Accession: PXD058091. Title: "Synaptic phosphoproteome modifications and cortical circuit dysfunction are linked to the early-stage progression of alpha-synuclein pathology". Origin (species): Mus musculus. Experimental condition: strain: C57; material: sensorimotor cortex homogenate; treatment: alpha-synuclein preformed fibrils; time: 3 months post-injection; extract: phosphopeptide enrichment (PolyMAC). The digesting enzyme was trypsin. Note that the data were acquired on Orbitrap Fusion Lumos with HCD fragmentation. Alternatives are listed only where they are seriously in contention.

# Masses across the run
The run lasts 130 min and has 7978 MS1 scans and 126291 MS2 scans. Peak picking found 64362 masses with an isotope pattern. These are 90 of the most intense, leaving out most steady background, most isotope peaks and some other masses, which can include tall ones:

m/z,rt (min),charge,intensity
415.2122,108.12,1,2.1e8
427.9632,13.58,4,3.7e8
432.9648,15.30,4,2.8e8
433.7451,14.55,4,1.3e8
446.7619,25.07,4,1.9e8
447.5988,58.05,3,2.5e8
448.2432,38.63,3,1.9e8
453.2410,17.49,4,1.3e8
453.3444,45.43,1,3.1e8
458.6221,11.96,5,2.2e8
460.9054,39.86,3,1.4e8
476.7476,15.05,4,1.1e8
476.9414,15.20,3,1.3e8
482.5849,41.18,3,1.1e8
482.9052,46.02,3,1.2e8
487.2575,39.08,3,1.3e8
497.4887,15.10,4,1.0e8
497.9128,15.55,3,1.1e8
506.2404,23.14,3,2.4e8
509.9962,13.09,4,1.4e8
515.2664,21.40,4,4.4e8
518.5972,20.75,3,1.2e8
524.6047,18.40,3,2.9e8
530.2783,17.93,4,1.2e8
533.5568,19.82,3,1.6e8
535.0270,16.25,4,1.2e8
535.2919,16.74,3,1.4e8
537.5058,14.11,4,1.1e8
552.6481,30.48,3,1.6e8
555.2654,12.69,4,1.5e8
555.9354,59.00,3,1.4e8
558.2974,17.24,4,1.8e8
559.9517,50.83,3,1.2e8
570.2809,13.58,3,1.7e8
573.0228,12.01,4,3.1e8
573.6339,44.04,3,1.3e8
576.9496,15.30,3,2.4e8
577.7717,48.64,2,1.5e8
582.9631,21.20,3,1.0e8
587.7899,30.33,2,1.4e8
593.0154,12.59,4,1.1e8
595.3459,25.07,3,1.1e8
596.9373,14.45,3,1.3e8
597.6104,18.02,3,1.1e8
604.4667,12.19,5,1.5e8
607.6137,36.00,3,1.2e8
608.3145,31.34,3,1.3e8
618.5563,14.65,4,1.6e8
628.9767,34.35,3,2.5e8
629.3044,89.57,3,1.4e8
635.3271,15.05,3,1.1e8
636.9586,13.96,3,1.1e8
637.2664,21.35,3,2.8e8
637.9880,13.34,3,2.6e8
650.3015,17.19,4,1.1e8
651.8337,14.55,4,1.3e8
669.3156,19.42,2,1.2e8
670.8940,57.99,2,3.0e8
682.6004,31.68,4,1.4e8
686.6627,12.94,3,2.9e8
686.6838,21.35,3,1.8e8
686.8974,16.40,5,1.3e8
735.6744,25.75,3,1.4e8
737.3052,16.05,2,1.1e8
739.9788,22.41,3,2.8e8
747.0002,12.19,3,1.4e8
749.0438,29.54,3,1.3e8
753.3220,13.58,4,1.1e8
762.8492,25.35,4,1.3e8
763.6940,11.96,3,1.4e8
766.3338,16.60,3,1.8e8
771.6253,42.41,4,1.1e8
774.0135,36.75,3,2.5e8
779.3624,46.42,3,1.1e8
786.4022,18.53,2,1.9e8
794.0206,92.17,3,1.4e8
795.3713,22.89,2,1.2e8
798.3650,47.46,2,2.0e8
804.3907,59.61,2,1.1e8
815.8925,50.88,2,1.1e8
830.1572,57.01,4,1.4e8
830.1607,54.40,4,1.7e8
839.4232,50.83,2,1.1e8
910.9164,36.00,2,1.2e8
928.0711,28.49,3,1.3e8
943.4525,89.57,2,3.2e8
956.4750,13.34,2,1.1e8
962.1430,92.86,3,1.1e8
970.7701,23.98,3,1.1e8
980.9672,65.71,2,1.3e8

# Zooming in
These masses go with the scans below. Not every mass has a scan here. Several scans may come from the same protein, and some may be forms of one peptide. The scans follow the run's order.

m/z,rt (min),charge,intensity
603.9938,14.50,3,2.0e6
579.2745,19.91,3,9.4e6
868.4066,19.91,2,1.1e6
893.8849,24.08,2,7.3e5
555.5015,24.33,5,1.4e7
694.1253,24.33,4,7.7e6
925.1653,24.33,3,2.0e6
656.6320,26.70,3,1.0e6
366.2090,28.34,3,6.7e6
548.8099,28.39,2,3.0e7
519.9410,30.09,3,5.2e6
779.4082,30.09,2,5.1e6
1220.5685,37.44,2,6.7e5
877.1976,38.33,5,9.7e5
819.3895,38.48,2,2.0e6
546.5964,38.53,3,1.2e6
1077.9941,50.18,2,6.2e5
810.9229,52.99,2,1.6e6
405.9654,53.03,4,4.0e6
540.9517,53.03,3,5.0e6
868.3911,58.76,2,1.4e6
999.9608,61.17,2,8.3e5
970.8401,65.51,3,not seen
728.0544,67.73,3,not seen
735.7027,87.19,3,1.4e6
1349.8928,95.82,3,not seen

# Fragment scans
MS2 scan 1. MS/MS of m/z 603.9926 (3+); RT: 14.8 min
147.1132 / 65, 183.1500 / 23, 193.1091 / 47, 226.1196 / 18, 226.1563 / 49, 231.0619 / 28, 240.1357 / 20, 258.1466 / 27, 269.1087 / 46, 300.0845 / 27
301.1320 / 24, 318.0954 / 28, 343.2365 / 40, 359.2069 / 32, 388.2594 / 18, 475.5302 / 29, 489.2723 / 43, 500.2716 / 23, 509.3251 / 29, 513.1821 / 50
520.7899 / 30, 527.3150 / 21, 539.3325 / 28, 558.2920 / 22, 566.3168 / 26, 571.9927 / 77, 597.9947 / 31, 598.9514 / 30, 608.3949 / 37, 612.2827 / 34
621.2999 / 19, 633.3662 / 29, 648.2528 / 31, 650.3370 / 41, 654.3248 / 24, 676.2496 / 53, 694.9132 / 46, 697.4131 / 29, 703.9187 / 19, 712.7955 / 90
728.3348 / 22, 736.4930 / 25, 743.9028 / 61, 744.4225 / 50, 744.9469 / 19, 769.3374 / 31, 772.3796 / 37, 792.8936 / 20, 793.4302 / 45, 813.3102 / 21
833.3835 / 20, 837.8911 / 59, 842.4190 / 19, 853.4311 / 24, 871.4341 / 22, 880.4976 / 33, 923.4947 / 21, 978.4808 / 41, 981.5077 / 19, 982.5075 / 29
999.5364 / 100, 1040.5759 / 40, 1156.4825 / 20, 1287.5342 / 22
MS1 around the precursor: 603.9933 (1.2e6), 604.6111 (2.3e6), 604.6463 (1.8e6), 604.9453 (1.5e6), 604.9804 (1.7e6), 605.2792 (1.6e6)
Possible peptides:
1. DDSVKPKPEEDVKPVK: 90%
Source protein: BRO1 domain-containing protein BROX (Brox, Q8K2Q7)
Marked peaks: 147.1132 [y1], 231.0619 [b2], 300.0845 [b3-H2O], 318.0954 [b3], 343.2365 [y3], 520.7899 [y9++], 527.3150 [y14+++], 597.9947 [prec-H2O+++], 612.2827 [b11-NH3++], 633.3662 [y11++], 697.4131 [y12++], 1040.5759 [y9]
Apparently also in the isolation window: HMEDYHPDRQDIQK, 3+, precursor 604.61. Ions: 269.1087 [b2], 388.2594 [y3], 513.1821 [b4], 676.2496 [b5], 813.3102 [b6], 999.5364 [y8]

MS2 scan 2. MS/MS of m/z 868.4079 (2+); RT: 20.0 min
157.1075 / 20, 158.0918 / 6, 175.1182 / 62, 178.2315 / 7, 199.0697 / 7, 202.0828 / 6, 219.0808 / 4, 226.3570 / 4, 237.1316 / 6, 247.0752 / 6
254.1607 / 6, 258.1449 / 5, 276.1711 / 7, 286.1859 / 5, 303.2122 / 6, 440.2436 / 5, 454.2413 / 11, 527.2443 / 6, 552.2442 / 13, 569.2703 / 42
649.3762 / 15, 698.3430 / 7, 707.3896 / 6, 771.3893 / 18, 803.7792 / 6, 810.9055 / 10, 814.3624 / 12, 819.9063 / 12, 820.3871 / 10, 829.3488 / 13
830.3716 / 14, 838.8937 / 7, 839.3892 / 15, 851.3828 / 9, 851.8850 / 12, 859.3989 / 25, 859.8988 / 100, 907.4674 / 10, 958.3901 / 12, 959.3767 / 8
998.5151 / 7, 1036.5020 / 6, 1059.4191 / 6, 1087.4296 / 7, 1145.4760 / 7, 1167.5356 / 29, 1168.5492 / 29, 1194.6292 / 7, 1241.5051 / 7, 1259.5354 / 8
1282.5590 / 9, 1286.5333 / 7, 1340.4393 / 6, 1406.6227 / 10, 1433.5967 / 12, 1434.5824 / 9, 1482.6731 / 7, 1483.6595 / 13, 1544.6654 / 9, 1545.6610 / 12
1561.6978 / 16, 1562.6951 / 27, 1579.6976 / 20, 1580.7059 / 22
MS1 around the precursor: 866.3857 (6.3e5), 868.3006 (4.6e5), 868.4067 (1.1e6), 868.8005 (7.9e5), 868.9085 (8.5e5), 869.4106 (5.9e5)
Possible peptides:
1. RPAEDMEEEQAFKR: 99%
Source protein: Heterogeneous nuclear ribonucleoprotein K (Hnrnpk, P61979)
Marked peaks: 157.1075 [y1-H2O], 158.0918 [y1-NH3], 175.1182 [y1], 219.0808 [int(DM-CO)], 237.1316 [b2-NH3], 247.0752 [int(DM)], 254.1607 [b2], 276.1711 [int(FK)], 286.1859 [y2-NH3], 303.2122 [y2], 454.2413 [b4], 552.2442 [b5-NH3], 569.2703 [b5], 649.3762 [y5], 829.3488 [b7], 859.3989 [prec-H2O++], 859.8988 [prec-NH3++], 907.4674 [y7], 958.3901 [b8], 1036.5020 [y8], 1087.4296 [b9], 1167.5356 [y9], 1168.5492 [y9 13C], 1282.5590 [y10], 1286.5333 [b11], 1433.5967 [b12], 1482.6731 [y12], 1544.6654 [b13-NH3], 1545.6610 [b13-NH3 13C], 1561.6978 [b13], 1562.6951 [y13-NH3], 1579.6976 [y13], 1580.7059 [y13 13C]

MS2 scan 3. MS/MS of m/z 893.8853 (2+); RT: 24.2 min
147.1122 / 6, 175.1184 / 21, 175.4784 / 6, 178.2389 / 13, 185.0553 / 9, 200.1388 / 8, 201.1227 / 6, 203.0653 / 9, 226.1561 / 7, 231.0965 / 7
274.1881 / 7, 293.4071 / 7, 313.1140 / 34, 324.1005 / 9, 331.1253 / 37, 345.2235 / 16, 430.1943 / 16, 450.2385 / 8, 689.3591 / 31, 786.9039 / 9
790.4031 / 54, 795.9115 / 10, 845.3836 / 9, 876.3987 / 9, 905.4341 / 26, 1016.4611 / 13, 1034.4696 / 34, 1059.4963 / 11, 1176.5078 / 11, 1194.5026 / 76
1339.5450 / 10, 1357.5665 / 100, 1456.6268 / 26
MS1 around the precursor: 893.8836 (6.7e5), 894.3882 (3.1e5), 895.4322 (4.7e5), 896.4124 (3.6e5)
Possible peptides:
1. DSQVYC(+57.02)EDTGGTEAVR: 99%
Source protein: Non-lysosomal glucosylceramidase (Gba2, Q69ZF3)
Marked peaks: 175.1184 [y1], 185.0553 [b2-H2O], 203.0653 [b2], 231.0965 [int(TE)], 274.1881 [y2], 313.1140 [b3-H2O], 324.1005 [int(YC(+57.02))], 331.1253 [b3], 345.2235 [y3], 430.1943 [b4], 689.3591 [y7], 790.4031 [y8], 905.4341 [y9], 1016.4611 [y10-H2O], 1034.4696 [y10], 1176.5078 [y11-H2O], 1194.5026 [y11], 1339.5450 [y12-H2O], 1357.5665 [y12], 1456.6268 [y13]

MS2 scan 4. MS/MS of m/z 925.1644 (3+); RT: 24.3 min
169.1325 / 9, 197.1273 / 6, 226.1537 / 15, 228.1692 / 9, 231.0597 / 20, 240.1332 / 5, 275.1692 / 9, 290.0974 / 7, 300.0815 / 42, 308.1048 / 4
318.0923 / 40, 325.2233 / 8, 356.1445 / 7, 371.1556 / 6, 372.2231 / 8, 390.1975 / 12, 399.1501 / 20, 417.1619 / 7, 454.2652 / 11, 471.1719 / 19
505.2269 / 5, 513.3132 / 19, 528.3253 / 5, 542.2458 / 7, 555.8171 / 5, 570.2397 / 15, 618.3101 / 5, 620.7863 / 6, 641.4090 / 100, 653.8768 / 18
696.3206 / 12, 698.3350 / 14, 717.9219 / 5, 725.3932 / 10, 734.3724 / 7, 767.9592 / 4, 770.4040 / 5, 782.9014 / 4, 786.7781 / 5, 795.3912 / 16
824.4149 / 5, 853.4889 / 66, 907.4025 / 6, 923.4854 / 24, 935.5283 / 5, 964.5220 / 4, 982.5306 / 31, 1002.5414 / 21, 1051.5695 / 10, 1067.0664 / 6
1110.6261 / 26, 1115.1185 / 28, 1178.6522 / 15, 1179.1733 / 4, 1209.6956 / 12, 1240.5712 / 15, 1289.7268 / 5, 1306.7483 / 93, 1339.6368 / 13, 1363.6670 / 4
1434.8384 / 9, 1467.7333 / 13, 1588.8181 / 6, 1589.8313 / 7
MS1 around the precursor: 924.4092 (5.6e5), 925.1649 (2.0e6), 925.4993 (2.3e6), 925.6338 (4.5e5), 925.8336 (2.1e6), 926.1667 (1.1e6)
Relative to scan 1, this peptide measures about 963.52 Da heavier. The peaks in common include scan 1's b2 and b3. Moved by the same mass, divided by the ion's charge: that scan's y1 to 1110.6261 (y9 here), y3 to 1306.7483 (y11 here), y9++ to 1002.5414 (y17++ here), y11++ to 1115.1185 (y19++ here), y12++ to 1179.1733 (y20++ here).
Possible peptides:
1. DDSVKPKPEEDVKPVKEPDIRPQK: 99%
Source protein: BRO1 domain-containing protein BROX (Brox, Q8K2Q7)
Marked peaks: 169.1325 [int(PV-CO)], 197.1273 [int(PV)], 226.1537 [int(KP)], 228.1692 [int(VK)], 231.0597 [b2], 275.1692 [y2], 290.0974 [a3], 300.0815 [b3-H2O], 318.0923 [b3], 325.2233 [int(VKP)], 356.1445 [int(PEE)], 372.2231 [y3], 399.1501 [b4-H2O], 417.1619 [b4], 454.2652 [int(PVKE)], 471.1719 [int(PEED)], 528.3253 [y4], 555.8171 [y9++], 570.2397 [int(PEEDV)], 620.7863 [b11++], 641.4090 [y5], 653.8768 [y11++], 696.3206 [int(PKPEED)], 698.3350 [int(PEEDVK)], 717.9219 [y12++], 734.3724 [b13++], 770.4040 [b7], 782.9014 [b14++], 853.4889 [y7], 964.5220 [y8-H2O], 982.5306 [y8], 1002.5414 [y17++], 1110.6261 [y9], 1115.1185 [y19++], 1179.1733 [y20++], 1209.6956 [y10], 1240.5712 [b11], 1289.7268 [y11-NH3], 1306.7483 [y11], 1339.6368 [b12], 1434.8384 [y12], 1467.7333 [b13]

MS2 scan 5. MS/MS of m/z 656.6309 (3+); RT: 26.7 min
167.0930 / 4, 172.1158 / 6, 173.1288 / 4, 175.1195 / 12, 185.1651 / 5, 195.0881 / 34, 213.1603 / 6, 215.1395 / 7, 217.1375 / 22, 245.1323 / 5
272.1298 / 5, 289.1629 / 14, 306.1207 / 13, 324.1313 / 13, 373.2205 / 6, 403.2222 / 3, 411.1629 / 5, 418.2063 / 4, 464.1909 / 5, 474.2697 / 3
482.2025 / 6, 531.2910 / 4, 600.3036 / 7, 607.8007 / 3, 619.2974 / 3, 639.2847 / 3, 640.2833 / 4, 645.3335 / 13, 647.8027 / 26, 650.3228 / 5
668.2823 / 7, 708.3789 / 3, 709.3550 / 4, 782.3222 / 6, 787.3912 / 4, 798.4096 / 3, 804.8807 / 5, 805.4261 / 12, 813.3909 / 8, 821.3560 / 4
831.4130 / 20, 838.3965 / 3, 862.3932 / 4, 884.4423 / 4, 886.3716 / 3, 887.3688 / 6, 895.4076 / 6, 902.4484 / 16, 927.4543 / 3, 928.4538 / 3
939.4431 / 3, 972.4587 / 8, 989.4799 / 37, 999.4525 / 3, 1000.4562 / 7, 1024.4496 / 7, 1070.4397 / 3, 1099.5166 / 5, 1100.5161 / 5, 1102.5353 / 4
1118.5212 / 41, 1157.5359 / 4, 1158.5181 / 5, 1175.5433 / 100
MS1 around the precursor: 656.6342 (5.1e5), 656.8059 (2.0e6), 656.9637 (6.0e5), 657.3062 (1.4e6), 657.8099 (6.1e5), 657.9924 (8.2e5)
Possible peptides:
1. MIANSLNHDS(+79.97)PPHTPTR: 90%
Source protein: Uncharacterized protein C19orf47 homolog (Q8R3Y5)
Marked peaks: 175.1195 [y1], 217.1375 [a2], 245.1323 [b2], 373.2205 [y3], 403.2222 [y7++], 474.2697 [y4], 708.3789 [y6], 805.4261 [y7], 813.3909 [y15-H3PO4++], 862.3932 [y15++], 989.4799 [y9-H3PO4], 1070.4397 [y9-NH3]
Apparently also in the isolation window: HGESAWNLENR, 2+, precursor 656.81. Ions: 195.0881 [b2], 289.1629 [y2], 324.1313 [b3], 411.1629 [b4], 418.2063 [y3], 482.2025 [b5], 531.2910 [y4], 645.3335 [y5], 668.2823 [b6], 782.3222 [b7], 831.4130 [y6], 895.4076 [b8], 902.4484 [y7], 1024.4496 [b9], 1118.5212 [y9], 1175.5433 [y10]

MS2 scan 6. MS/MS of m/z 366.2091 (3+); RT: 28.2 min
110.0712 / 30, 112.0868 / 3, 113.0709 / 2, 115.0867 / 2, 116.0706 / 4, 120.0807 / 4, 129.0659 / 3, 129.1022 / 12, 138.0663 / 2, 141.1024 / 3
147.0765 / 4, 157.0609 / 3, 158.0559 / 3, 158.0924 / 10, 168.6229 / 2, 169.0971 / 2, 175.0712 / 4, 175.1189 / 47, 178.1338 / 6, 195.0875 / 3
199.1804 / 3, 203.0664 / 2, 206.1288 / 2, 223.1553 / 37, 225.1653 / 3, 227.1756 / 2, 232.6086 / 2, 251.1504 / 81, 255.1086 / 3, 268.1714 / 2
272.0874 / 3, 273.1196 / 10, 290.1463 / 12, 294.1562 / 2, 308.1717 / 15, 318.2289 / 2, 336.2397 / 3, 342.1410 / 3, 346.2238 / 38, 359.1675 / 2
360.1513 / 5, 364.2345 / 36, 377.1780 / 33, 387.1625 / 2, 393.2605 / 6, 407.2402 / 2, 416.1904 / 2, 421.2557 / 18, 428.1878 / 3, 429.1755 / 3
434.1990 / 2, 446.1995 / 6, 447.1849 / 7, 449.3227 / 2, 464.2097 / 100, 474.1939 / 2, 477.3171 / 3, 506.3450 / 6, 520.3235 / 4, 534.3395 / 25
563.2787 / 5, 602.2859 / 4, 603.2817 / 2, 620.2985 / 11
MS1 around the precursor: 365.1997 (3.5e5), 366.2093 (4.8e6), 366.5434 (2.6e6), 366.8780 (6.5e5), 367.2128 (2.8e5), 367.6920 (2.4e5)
Possible peptides:
1. HLIIGVSSDR: 99%
Source protein: ATP synthase F(1) complex subunit gamma, mitochondrial (Atp5f1c, Q91VR2)
Marked peaks: 110.0712 [immonium H], 112.0868 [immonium R-NH3], 147.0765 [int(SS-CO)], 157.0609 [int(SS-H2O)], 158.0924 [y1-NH3], 175.0712 [int(SS)], 175.1189 [y1], 199.1804 [int(LI-CO)], 203.0664 [int(SD)], 223.1553 [a2], 227.1756 [int(LI)], 232.6086 [y4++], 251.1504 [b2], 273.1196 [y2-NH3], 290.1463 [y2], 336.2397 [a3], 346.2238 [b3-H2O], 359.1675 [y3-H2O], 360.1513 [y3-NH3], 364.2345 [b3], 377.1780 [y3], 446.1995 [y4-H2O], 447.1849 [y4-NH3], 449.3227 [a4], 464.2097 [y4], 477.3171 [b4], 506.3450 [a5], 534.3395 [b5], 563.2787 [y5], 602.2859 [y6-H2O], 620.2985 [y6]

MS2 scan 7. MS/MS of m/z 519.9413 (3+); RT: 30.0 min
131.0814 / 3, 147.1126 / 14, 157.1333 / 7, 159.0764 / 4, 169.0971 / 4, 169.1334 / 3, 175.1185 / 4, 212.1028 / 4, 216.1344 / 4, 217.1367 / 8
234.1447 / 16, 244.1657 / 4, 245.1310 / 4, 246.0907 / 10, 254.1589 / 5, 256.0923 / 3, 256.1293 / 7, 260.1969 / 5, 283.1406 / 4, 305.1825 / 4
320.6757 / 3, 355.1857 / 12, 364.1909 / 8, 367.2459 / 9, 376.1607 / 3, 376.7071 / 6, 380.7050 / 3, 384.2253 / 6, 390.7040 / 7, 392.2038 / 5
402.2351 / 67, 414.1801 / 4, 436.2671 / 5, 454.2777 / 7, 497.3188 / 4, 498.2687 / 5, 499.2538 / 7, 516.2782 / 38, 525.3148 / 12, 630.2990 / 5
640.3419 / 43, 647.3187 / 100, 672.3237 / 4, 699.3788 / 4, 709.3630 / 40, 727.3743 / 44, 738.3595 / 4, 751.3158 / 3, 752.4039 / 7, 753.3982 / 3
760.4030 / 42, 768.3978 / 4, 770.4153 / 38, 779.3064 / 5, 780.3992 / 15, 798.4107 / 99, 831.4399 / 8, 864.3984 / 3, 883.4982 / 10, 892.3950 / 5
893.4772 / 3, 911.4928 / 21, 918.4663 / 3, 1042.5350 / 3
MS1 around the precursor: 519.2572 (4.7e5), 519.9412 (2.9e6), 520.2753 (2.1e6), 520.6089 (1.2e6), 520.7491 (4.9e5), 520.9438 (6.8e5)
Possible peptides:
1. RPISADSAIMNPASK: 99%
Source protein: Clathrin heavy chain 1 (Cltc, Q68FD5)
Marked peaks: 131.0814 [int(SA-CO)], 147.1126 [y1], 159.0764 [int(SA)], 169.0971 [int(PA)], 175.1185 [b3-H2O++], 212.1028 [int(NP)], 216.1344 [y2-H2O], 217.1367 [int(IM-CO)], 234.1447 [y2], 245.1310 [int(IM)], 246.0907 [int(MN)], 254.1589 [b2], 256.1293 [int(PAS)], 283.1406 [int(NPA)], 305.1825 [y3], 320.6757 [b6++], 355.1857 [b7-H2O++], 364.1909 [b7++], 367.2459 [b3], 380.7050 [y7++], 384.2253 [y4-H2O], 390.7040 [b8-H2O++], 402.2351 [y4], 414.1801 [int(MNPA)], 436.2671 [b4-H2O], 454.2777 [b4], 497.3188 [a5], 498.2687 [y5-H2O], 499.2538 [y5-NH3], 516.2782 [y5], 525.3148 [b5], 640.3419 [b6], 647.3187 [y6], 699.3788 [a7], 709.3630 [b7-H2O], 727.3743 [b7], 760.4030 [y7], 770.4153 [a8], 780.3992 [b8-H2O], 798.4107 [b8], 831.4399 [y8], 883.4982 [a9], 893.4772 [b9-H2O], 911.4928 [b9], 918.4663 [y9], 1042.5350 [b10]

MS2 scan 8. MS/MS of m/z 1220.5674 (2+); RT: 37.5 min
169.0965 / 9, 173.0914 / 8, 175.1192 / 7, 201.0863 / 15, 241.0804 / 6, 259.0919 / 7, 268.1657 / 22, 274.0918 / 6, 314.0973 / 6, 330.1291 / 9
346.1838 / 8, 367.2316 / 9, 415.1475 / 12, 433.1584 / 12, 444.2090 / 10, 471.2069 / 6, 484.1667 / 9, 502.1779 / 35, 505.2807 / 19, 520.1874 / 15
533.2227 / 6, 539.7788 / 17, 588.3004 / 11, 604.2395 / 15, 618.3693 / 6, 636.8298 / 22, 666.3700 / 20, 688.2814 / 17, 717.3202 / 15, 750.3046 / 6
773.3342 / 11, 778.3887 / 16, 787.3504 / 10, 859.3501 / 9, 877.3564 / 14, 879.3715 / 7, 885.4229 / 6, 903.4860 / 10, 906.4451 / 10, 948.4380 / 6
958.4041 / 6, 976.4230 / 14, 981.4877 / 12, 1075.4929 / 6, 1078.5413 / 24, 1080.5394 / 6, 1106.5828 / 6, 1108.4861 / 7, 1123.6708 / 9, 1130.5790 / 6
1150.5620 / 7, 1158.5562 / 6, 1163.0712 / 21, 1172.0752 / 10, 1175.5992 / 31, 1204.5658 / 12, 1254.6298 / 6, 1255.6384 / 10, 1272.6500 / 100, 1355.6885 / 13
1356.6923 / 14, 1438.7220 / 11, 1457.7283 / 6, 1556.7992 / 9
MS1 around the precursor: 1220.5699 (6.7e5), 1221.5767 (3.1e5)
Possible peptides:
1. (+42.01)-SSDTSPAVVTT(+79.97)PPPPSMPHKER: 98%
Source protein: Gamma-adducin (Add3, Q9QYB5)
Marked peaks: 169.0965 [int(PA)], 175.1192 [y1], 268.1657 [int(PAV)], 314.0973 [b3-H2O], 367.2316 [int(PAVV)], 415.1475 [b4-H2O], 433.1584 [b4], 502.1779 [b5-H2O], 520.1874 [b5], 636.8298 [y11++], 666.3700 [y5], 688.2814 [b7], 787.3504 [b8], 981.4877 [y8], 1078.5413 [y9], 1158.5562 [y10-NH3], 1175.5992 [y10], 1254.6298 [y11-H2O], 1255.6384 [y11-NH3], 1272.6500 [y11], 1355.6885 [y12-H3PO4], 1356.6923 [y12-H3PO4 13C]

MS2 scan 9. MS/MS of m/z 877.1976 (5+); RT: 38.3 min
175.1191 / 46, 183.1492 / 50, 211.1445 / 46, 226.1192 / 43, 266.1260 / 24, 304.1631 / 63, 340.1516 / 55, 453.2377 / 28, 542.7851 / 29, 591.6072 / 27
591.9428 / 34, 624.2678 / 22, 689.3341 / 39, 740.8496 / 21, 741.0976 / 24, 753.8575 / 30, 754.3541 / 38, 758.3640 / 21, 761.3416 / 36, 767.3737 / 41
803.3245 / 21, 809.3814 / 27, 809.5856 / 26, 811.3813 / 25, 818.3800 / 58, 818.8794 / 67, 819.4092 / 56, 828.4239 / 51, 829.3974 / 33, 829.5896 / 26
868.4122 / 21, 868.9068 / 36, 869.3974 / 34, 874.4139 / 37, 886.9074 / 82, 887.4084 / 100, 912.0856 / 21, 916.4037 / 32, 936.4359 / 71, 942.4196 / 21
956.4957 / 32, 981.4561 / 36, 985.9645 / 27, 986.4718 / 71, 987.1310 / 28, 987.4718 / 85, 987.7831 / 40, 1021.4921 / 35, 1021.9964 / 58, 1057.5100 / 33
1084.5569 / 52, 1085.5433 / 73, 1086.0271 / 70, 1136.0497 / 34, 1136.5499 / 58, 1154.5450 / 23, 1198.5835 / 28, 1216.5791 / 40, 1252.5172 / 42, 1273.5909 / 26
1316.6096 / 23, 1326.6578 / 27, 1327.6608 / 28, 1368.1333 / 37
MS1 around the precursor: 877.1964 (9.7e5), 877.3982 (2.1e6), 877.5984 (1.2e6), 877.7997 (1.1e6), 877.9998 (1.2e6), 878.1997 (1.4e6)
Possible peptides:
1. (+42.01)-AEPLLTEHQHQPQTSNC(+57.02)TGAAVVHEEHTSERPPS(+79.97)AEER: 85%
Source protein: Protein HEXIM1 (Hexim1, Q8R409)
Marked peaks: 175.1191 [y1], 304.1631 [y2], 340.1516 [b3], 453.2377 [b4], 624.2678 [y15+++], 689.3341 [y12-H3PO4++], 753.8575 [y13-H3PO4++], 754.3541 [y13-H3PO4++ 13C], 767.3737 [y7-H3PO4], 818.3800 [b14-NH3++], 818.8794 [b14-NH3++ 13C], 886.9074 [y15-H3PO4++], 887.4084 [y15-H3PO4++ 13C], 936.4359 [y16-H3PO4++], 985.9645 [y17-H3PO4++], 1021.4921 [y18-H3PO4++], 1021.9964 [y18-H3PO4++ 13C], 1085.5433 [y20-H3PO4++], 1136.0497 [y21-H3PO4++], 1136.5499 [y21-H3PO4++ 13C], 1198.5835 [b10], 1316.6096 [b24-NH3++], 1326.6578 [b11], 1327.6608 [b11 13C]

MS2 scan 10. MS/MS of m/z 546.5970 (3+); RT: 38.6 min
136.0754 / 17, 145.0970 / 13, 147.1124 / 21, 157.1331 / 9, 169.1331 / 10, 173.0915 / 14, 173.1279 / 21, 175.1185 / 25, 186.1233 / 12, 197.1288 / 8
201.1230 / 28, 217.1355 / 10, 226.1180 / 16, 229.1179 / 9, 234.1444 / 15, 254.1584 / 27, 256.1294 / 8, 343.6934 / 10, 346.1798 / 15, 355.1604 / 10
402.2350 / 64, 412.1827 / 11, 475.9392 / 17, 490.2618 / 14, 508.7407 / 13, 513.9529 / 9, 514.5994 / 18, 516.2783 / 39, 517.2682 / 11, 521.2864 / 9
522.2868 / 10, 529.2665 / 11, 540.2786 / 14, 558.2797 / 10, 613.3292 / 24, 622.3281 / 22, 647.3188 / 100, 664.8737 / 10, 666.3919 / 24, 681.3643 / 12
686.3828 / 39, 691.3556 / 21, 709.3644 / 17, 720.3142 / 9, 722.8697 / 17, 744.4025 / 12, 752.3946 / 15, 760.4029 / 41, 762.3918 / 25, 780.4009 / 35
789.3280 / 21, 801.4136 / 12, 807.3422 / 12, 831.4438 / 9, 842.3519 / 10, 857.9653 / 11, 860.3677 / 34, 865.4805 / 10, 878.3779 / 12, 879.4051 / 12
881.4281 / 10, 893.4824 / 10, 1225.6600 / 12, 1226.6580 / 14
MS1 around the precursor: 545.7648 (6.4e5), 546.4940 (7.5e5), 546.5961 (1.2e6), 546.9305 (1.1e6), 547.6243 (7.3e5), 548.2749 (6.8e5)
Against scan 7, the neutral mass is about 79.97 Da heavier. Recurring here: that scan's b2, y1, y2, y4, y5, y6, y7 and y8. Moved by the same mass: scan 7's b6 to 720.3142, b7 to 807.3422, b8 to 878.3779.
Possible peptides:
1. RPIS(+79.97)ADSAIMNPASK: 99%
Source protein: Clathrin heavy chain 1 (Cltc, Q68FD5)
Marked peaks: 147.1124 [y1], 175.1185 [b3-H2O++], 234.1444 [y2], 254.1584 [b2], 256.1294 [int(PAS)], 402.2350 [y4], 508.7407 [y10-NH3++], 516.2783 [y5], 622.3281 [b6-H3PO4], 647.3188 [y6], 709.3644 [b7-H3PO4], 720.3142 [b6], 760.4029 [y7], 780.4009 [b8-H3PO4], 789.3280 [b7-H2O], 807.3422 [b7], 831.4438 [y8], 860.3677 [b8-H2O], 878.3779 [b8], 893.4824 [b9-H3PO4]

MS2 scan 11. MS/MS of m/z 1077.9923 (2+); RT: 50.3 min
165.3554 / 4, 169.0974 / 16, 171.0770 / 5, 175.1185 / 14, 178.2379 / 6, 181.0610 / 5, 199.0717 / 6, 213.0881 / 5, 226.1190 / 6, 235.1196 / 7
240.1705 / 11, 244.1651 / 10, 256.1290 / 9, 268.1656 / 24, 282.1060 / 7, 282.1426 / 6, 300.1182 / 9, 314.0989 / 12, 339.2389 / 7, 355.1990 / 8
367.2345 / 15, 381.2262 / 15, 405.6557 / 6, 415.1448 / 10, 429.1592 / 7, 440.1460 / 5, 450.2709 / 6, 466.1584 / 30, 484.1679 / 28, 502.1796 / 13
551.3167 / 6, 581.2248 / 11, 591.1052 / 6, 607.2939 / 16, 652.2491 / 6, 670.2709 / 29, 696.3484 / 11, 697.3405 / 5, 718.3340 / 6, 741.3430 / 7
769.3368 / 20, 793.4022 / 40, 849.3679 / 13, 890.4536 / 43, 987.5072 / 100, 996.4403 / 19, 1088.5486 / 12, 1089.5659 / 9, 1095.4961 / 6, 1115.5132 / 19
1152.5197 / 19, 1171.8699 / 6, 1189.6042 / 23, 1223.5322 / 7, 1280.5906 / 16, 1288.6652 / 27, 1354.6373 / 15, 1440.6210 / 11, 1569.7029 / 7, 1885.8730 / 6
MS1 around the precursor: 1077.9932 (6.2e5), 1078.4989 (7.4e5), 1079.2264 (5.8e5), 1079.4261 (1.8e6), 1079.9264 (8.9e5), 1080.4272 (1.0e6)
Possible peptides:
1. (+42.01)-S(+79.97)SDTSPAVVTTPPPPSMPHK: 40%
2. (+42.01)-SS(+79.97)DTSPAVVTTPPPPSMPHK: 30%
3. (+42.01)-SSDTS(+79.97)PAVVTTPPPPSMPHK: 20%
4. (+42.01)-SSDT(+79.97)SPAVVTTPPPPSMPHK: 5%
Positional isomers that this scan does not fully resolve.
Source protein: Gamma-adducin (Add3, Q9QYB5)
Marked peaks, taking the likeliest candidate: 169.0974 [int(PA)], 199.0717 [b2-H3PO4], 235.1196 [int(PH)], 256.1290 [int(SPA)], 268.1656 [int(PAV)], 282.1426 [int(PPS)], 314.0989 [b3-H3PO4], 355.1990 [int(SPAV)], 367.2345 [int(PAVV)], 381.2262 [y3], 415.1448 [b4-H3PO4], 502.1796 [b5-H3PO4], 607.2939 [int(PPPPSM)], 670.2709 [b7-H3PO4], 696.3484 [y6], 769.3368 [b8-H3PO4], 793.4022 [y7], 890.4536 [y8], 987.5072 [y9], 1088.5486 [y10], 1189.6042 [y11], 1288.6652 [y12]

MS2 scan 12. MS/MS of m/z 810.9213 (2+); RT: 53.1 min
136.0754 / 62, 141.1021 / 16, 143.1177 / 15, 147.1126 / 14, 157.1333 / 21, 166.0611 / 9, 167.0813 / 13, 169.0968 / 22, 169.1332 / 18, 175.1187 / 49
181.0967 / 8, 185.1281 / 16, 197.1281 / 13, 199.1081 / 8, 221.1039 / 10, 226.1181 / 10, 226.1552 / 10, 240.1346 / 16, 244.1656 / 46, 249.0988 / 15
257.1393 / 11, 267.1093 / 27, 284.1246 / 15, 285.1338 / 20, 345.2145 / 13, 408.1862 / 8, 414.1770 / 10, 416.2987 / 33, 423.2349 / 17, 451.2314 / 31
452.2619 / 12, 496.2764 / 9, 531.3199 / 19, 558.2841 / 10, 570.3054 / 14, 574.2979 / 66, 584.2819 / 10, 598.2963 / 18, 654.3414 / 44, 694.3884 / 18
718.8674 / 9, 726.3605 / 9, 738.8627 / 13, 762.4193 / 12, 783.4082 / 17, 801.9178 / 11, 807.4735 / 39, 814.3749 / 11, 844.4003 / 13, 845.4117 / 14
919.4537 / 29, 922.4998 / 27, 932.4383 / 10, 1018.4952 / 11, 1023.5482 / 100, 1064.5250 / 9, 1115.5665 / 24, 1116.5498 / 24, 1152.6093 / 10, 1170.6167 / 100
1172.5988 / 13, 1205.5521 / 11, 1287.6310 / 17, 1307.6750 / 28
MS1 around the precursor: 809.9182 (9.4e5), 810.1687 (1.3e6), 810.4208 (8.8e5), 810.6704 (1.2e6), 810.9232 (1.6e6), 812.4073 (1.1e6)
Possible peptides:
1. ALEHFTDLYDIKR: 99%
Source protein: Clathrin heavy chain 1 (Cltc, Q68FD5)
Marked peaks: 136.0754 [immonium Y], 157.1333 [a2], 175.1187 [y1], 185.1281 [b2], 249.0988 [int(EH-H2O)], 257.1393 [int(HF-CO)], 267.1093 [int(EH)], 285.1338 [int(HF)], 414.1770 [int(EHF)], 416.2987 [y3], 423.2349 [a4], 451.2314 [b4], 531.3199 [y4], 570.3054 [a5], 598.2963 [b5], 654.3414 [y10++], 694.3884 [y5], 718.8674 [y11++], 801.9178 [prec-H2O++], 807.4735 [y6], 814.3749 [b7], 922.4998 [y7], 1023.5482 [y8], 1152.6093 [y9-H2O], 1170.6167 [y9], 1205.5521 [b10], 1307.6750 [y10]

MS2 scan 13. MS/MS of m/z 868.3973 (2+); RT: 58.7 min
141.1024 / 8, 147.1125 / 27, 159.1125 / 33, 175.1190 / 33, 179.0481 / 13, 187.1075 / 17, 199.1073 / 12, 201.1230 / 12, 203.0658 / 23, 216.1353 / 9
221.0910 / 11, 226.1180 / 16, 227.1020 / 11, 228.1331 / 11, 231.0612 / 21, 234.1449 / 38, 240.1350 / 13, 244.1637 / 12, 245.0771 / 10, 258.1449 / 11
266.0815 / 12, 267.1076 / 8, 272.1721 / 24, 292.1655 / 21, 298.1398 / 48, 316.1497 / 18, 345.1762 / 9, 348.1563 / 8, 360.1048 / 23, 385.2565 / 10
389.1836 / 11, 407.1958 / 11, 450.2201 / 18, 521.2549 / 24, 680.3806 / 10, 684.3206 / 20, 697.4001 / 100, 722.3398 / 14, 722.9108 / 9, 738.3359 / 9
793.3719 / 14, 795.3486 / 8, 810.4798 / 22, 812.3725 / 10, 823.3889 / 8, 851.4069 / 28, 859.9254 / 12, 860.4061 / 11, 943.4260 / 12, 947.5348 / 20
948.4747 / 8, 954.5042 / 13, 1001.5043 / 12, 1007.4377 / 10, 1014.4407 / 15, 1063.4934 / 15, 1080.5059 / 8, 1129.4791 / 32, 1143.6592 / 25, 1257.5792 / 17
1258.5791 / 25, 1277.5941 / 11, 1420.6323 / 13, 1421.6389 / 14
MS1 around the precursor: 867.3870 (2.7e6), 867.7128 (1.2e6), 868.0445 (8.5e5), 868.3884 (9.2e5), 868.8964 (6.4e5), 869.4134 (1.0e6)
Possible peptides:
1. DSLYKDAMQYASESK: 99%
Source protein: Clathrin heavy chain 1 (Cltc, Q68FD5)
Marked peaks: 147.1125 [y1], 203.0658 [b2], 216.1353 [y2-H2O], 234.1449 [y2], 298.1398 [b3-H2O], 316.1497 [b3], 345.1762 [y3-H2O], 450.2201 [y4], 521.2549 [y5], 684.3206 [y6], 722.3398 [b6], 793.3719 [b7], 795.3486 [b14++], 812.3725 [y7], 943.4260 [y8], 1014.4407 [y9], 1129.4791 [y10], 1257.5792 [y11], 1258.5791 [y11 13C], 1420.6323 [y12], 1421.6389 [y12 13C]

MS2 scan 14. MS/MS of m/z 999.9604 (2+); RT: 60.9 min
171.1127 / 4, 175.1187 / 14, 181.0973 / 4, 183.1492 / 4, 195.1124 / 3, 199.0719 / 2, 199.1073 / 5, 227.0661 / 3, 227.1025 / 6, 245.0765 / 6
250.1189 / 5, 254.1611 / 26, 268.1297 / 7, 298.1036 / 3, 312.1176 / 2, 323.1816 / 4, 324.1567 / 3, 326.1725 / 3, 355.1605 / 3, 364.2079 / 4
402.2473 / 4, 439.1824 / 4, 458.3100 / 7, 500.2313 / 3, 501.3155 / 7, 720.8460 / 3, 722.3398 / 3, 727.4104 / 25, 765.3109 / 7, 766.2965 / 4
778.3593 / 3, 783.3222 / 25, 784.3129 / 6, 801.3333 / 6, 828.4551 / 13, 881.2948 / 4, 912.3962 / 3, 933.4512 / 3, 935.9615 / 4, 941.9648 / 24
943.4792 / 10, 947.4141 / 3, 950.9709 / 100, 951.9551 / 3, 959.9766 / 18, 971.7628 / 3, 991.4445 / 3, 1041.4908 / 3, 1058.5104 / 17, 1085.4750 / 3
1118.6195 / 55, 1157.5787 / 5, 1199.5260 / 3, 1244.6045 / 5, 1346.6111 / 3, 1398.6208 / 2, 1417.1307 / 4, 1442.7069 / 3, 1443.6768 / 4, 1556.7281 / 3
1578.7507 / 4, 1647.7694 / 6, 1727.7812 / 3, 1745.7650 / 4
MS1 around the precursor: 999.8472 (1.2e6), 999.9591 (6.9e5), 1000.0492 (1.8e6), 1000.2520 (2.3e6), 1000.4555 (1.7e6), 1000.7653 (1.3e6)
Possible peptides:
1. RPS(+79.97)ANC(+57.02)DPYAVTEAIVR: 90%
Source protein: Glutamine synthetase (Glul, P15105)
Marked peaks: 171.1127 [int(AV)], 175.1187 [y1], 254.1611 [b2], 323.1816 [b3-H3PO4], 458.3100 [y4], 783.3222 [b7-H3PO4], 881.2948 [b7], 950.9709 [prec-H3PO4++], 991.4445 [prec-NH3++], 1118.6195 [y10], 1578.7507 [y14], 1647.7694 [y15-H3PO4], 1745.7650 [y15]

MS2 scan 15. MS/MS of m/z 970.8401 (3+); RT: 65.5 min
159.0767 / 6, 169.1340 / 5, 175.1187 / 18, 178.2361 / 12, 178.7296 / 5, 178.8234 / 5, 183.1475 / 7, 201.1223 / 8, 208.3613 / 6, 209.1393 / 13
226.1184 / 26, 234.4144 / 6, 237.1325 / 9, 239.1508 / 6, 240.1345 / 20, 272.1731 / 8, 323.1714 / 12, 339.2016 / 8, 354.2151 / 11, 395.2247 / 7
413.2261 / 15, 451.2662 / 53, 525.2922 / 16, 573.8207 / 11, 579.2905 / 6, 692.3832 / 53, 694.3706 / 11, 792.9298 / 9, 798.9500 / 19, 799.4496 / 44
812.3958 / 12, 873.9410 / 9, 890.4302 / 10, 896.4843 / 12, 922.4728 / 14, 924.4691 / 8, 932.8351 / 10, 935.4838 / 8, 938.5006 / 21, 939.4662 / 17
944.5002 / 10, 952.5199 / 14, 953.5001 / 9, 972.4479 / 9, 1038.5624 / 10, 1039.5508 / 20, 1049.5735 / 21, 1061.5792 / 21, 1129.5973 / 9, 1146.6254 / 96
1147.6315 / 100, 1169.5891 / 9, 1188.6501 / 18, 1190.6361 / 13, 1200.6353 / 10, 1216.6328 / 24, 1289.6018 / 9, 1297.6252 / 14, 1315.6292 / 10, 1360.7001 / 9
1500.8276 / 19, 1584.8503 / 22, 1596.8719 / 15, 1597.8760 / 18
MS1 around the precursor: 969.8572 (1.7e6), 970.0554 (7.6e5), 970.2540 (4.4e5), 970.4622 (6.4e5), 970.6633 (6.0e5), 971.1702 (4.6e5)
Possible peptides:
1. GAAGRPLS(+79.97)PPTTQPPQKPPPSYFAIVR: 90%
Source protein: Glutamate receptor ionotropic, NMDA 2D (Grin2d, Q03391)
Marked peaks: 175.1187 [y1], 323.1714 [int(QPP)], 354.2151 [int(PQK)], 395.2247 [b9-H3PO4++], 413.2261 [b5], 451.2662 [int(PPQK)], 525.2922 [y9++], 573.8207 [y10++], 692.3832 [b8-H3PO4], 798.9500 [y14++], 873.9410 [b17-H2O++], 922.4728 [b18-H2O++], 935.4838 [y8-NH3], 952.5199 [y8], 1049.5735 [y9], 1129.5973 [y10-NH3], 1146.6254 [y10], 1147.6315 [y10 13C], 1200.6353 [y22-H3PO4++], 1216.6328 [b13-H3PO4], 1596.8719 [y14], 1597.8760 [y14 13C]

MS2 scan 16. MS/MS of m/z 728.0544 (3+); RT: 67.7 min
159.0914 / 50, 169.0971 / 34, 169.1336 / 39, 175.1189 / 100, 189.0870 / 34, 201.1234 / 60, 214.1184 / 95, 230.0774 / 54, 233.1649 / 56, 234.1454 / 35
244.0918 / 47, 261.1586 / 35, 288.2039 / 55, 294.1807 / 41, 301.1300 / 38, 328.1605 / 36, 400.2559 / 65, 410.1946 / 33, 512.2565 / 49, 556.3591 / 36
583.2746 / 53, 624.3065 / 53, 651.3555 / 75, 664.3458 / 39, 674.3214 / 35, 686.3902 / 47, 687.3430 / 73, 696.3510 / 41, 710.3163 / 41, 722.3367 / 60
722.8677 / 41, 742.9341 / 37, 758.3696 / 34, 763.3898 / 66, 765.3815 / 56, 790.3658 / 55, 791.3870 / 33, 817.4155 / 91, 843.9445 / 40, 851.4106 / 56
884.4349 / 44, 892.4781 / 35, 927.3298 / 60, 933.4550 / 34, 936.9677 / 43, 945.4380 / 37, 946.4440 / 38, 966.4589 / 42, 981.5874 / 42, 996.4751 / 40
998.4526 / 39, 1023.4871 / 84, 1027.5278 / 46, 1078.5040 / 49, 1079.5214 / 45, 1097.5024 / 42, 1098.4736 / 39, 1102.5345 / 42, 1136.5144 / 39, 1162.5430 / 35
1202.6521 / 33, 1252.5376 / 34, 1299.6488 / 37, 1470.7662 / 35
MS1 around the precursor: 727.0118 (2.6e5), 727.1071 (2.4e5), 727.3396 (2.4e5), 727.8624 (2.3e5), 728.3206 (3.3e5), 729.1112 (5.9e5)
Possible peptides:
1. VNNASLIGLGYTQT(+79.97)LRPGVK as its M+1 isotope: 40%
2. VNNASLIGLGYT(+79.97)QTLRPGVK as its M+1 isotope: 25%
Positional isomers that this scan does not fully resolve.
Source protein: Non-selective voltage-gated ion channel VDAC3 (Vdac3, Q60931), if the peptide is right
Marked peaks, taking the likeliest candidate: 214.1184 [b2], 328.1605 [b3], 400.2559 [y4], 556.3591 [y5], 686.3902 [y13-H3PO4++], 742.9341 [y14-H3PO4++], 981.5874 [y9-H3PO4], 1299.6488 [y11]

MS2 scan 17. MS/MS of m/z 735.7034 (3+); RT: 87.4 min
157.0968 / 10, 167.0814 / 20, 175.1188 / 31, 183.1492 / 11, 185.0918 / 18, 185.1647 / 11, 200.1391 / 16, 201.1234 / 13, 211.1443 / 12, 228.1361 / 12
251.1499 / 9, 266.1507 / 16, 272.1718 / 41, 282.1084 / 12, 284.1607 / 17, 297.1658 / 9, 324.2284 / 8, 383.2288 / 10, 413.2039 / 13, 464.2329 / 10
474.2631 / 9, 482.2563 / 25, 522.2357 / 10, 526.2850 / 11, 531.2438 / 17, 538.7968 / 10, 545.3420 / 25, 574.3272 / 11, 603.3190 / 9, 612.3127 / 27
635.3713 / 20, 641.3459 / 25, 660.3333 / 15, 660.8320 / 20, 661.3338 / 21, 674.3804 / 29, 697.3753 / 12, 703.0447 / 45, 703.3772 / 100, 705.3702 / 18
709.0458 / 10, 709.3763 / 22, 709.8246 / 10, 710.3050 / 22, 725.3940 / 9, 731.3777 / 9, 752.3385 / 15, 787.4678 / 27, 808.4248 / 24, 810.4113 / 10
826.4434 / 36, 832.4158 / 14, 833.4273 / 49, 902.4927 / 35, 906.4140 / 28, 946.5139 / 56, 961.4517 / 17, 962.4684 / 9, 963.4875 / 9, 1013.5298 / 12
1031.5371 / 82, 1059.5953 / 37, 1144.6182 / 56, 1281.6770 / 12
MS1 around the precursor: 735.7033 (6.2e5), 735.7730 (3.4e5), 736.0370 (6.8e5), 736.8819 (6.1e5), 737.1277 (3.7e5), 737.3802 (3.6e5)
Possible peptides:
1. RAS(+79.97)LSDLTHLEDIEGLTVR: 50%
2. RASLS(+79.97)DLTHLEDIEGLTVR: 50%
Positional isomers that this scan does not fully resolve.
Source protein: E3 ubiquitin-protein ligase rififylin (Rffl, Q6ZQM0)
Marked peaks, taking the likeliest candidate: 175.1188 [y1], 201.1234 [int(LS)], 251.1499 [int(HL)], 297.1658 [b3-H3PO4], 482.2563 [b9-H3PO4++], 522.2357 [b9-H2O++], 531.2438 [b9++], 538.7968 [b10-H3PO4++], 545.3420 [y5], 603.3190 [b11-H3PO4++], 612.3127 [b6-H3PO4], 641.3459 [y11++], 660.8320 [b12-H3PO4++], 661.3338 [b12-H3PO4++ 13C], 674.3804 [y6], 703.0447 [prec-H3PO4+++], 703.3772 [prec-H3PO4+++ 13C], 709.8246 [b12++], 725.3940 [b7-H3PO4], 787.4678 [y7], 810.4113 [b15-H3PO4++], 826.4434 [b8-H3PO4], 902.4927 [y8], 906.4140 [b8-H2O], 963.4875 [b9-H3PO4], 1013.5298 [y9-H2O], 1031.5371 [y9], 1144.6182 [y10], 1281.6770 [y11]
Apparently also in the isolation window: DSPLLLQQISAMR, 2+, precursor 736.40. Ions: 413.2039 [b4], 526.2850 [b5], 705.3702 [y6], 833.4273 [y7], 946.5139 [y8], 1059.5953 [y9]

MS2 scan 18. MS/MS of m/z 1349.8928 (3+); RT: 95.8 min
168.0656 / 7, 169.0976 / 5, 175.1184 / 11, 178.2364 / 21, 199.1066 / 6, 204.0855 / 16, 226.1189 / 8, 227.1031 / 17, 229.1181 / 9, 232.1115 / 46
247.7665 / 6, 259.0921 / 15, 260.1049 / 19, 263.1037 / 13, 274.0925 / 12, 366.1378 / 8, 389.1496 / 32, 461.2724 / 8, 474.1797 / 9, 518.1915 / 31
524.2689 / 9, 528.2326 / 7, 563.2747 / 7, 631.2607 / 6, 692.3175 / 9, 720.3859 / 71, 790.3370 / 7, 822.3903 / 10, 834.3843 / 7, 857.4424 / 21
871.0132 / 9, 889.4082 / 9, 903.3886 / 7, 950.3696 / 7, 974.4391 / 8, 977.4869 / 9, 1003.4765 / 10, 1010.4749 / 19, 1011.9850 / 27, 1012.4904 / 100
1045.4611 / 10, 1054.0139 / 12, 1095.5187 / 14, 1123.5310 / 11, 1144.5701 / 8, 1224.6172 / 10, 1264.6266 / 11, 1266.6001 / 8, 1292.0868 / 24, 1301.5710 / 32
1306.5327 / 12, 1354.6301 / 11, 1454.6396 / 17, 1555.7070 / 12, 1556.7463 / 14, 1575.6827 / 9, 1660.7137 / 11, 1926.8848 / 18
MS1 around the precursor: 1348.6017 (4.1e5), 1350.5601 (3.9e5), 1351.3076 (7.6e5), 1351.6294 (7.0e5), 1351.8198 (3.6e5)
Possible peptides:
1. C(+57.02)VEELPEWNFDGSSTFQS(+79.97)EGSNSDMYLHPVAMFR as its M+1 isotope: 15%
2. C(+57.02)VEELPEWNFDGS(+79.97)STFQSEGSNSDMYLHPVAMFR as its M+1 isotope: 15%
3. C(+57.02)VEELPEWNFDGSS(+79.97)TFQSEGSNSDMYLHPVAMFR as its M+1 isotope: 15%
4. C(+57.02)VEELPEWN(+0.98)FDGSSTFQSEGSNS(+79.97)DMYLHPVAMFR: 10%
Source protein: Glutamine synthetase (Glul, P15105), if the peptide is right
Marked peaks, taking the likeliest candidate: 175.1184 [y1], 232.1115 [a2], 260.1049 [b2], 389.1496 [b3], 518.1915 [b4], 524.2689 [y4], 720.3859 [y6], 834.3843 [y14++], 857.4424 [y7], 1264.6266 [y10]

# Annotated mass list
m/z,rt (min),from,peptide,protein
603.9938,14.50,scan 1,DDSVKPKPEEDVKPVK,Brox
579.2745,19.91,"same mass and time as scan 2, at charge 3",RPAEDMEEEQAFKR,Hnrnpk
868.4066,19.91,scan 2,RPAEDMEEEQAFKR,Hnrnpk
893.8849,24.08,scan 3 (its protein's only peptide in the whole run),DSQVYC(+57.02)EDTGGTEAVR,Gba2 (rests on one peptide)
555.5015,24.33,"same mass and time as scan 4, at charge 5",DDSVKPKPEEDVKPVKEPDIRPQK,Brox
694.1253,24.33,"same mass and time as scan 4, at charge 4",DDSVKPKPEEDVKPVKEPDIRPQK,Brox
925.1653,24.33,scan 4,DDSVKPKPEEDVKPVKEPDIRPQK,Brox
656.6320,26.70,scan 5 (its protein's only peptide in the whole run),MIANSLNHDS(+79.97)PPHTPTR,Uncharacterized protein C19orf47 homolog (Q8R3Y5) (rests on one peptide)
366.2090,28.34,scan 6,HLIIGVSSDR,Atp5f1c
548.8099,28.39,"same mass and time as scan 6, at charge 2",HLIIGVSSDR,Atp5f1c
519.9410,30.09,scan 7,RPISADSAIMNPASK,Cltc
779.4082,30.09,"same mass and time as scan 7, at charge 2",RPISADSAIMNPASK,Cltc
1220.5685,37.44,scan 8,(+42.01)-SSDTSPAVVTT(+79.97)PPPPSMPHKER,Add3
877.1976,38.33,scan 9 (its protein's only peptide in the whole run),(+42.01)-AEPLLTEHQHQPQTSNC(+57.02)TGAAVVHEEHTSERPPS(+79.97)AEER,Hexim1 (rests on one peptide)
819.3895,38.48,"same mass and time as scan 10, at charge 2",RPIS(+79.97)ADSAIMNPASK,Cltc
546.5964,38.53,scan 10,RPIS(+79.97)ADSAIMNPASK,Cltc
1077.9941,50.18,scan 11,(+42.01)-S(+79.97)SDTSPAVVTTPPPPSMPHK (site uncertain),Add3
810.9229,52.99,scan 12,ALEHFTDLYDIKR,Cltc
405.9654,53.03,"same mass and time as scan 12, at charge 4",ALEHFTDLYDIKR,Cltc
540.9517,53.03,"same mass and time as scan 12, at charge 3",ALEHFTDLYDIKR,Cltc
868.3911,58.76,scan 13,DSLYKDAMQYASESK,Cltc
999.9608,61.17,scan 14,RPS(+79.97)ANC(+57.02)DPYAVTEAIVR,Glul
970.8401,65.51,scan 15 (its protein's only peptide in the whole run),GAAGRPLS(+79.97)PPTTQPPQKPPPSYFAIVR,Grin2d (rests on one peptide)
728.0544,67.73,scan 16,VNNASLIGLGYTQT(+79.97)LRPGVK as its M+1 isotope (only a guess),"Vdac3, if the peptide is right"
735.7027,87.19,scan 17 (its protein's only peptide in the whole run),RAS(+79.97)LSDLTHLEDIEGLTVR (site uncertain),Rffl (rests on one peptide)
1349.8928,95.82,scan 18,C(+57.02)VEELPEWNFDGSSTFQS(+79.97)EGSNSDMYLHPVAMFR as its M+1 isotope (only a guess),"Glul, if the peptide is right"

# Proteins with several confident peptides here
- Scans 1 and 4: 2 peptides of BRO1 domain-containing protein BROX (Brox, Q8K2Q7). These scans cover residues 381-404 of its 411 residues.
- Scans 7, 10, 12 and 13: 3 peptides of Clathrin heavy chain 1 (Cltc, Q68FD5). These scans cover residues 64-78, 626-638 and 1531-1545 of its 1675 residues.
- Scans 8 and 11: 2 peptides of Gamma-adducin (Add3, Q9QYB5). These scans cover residues 2-23 of its 706 residues.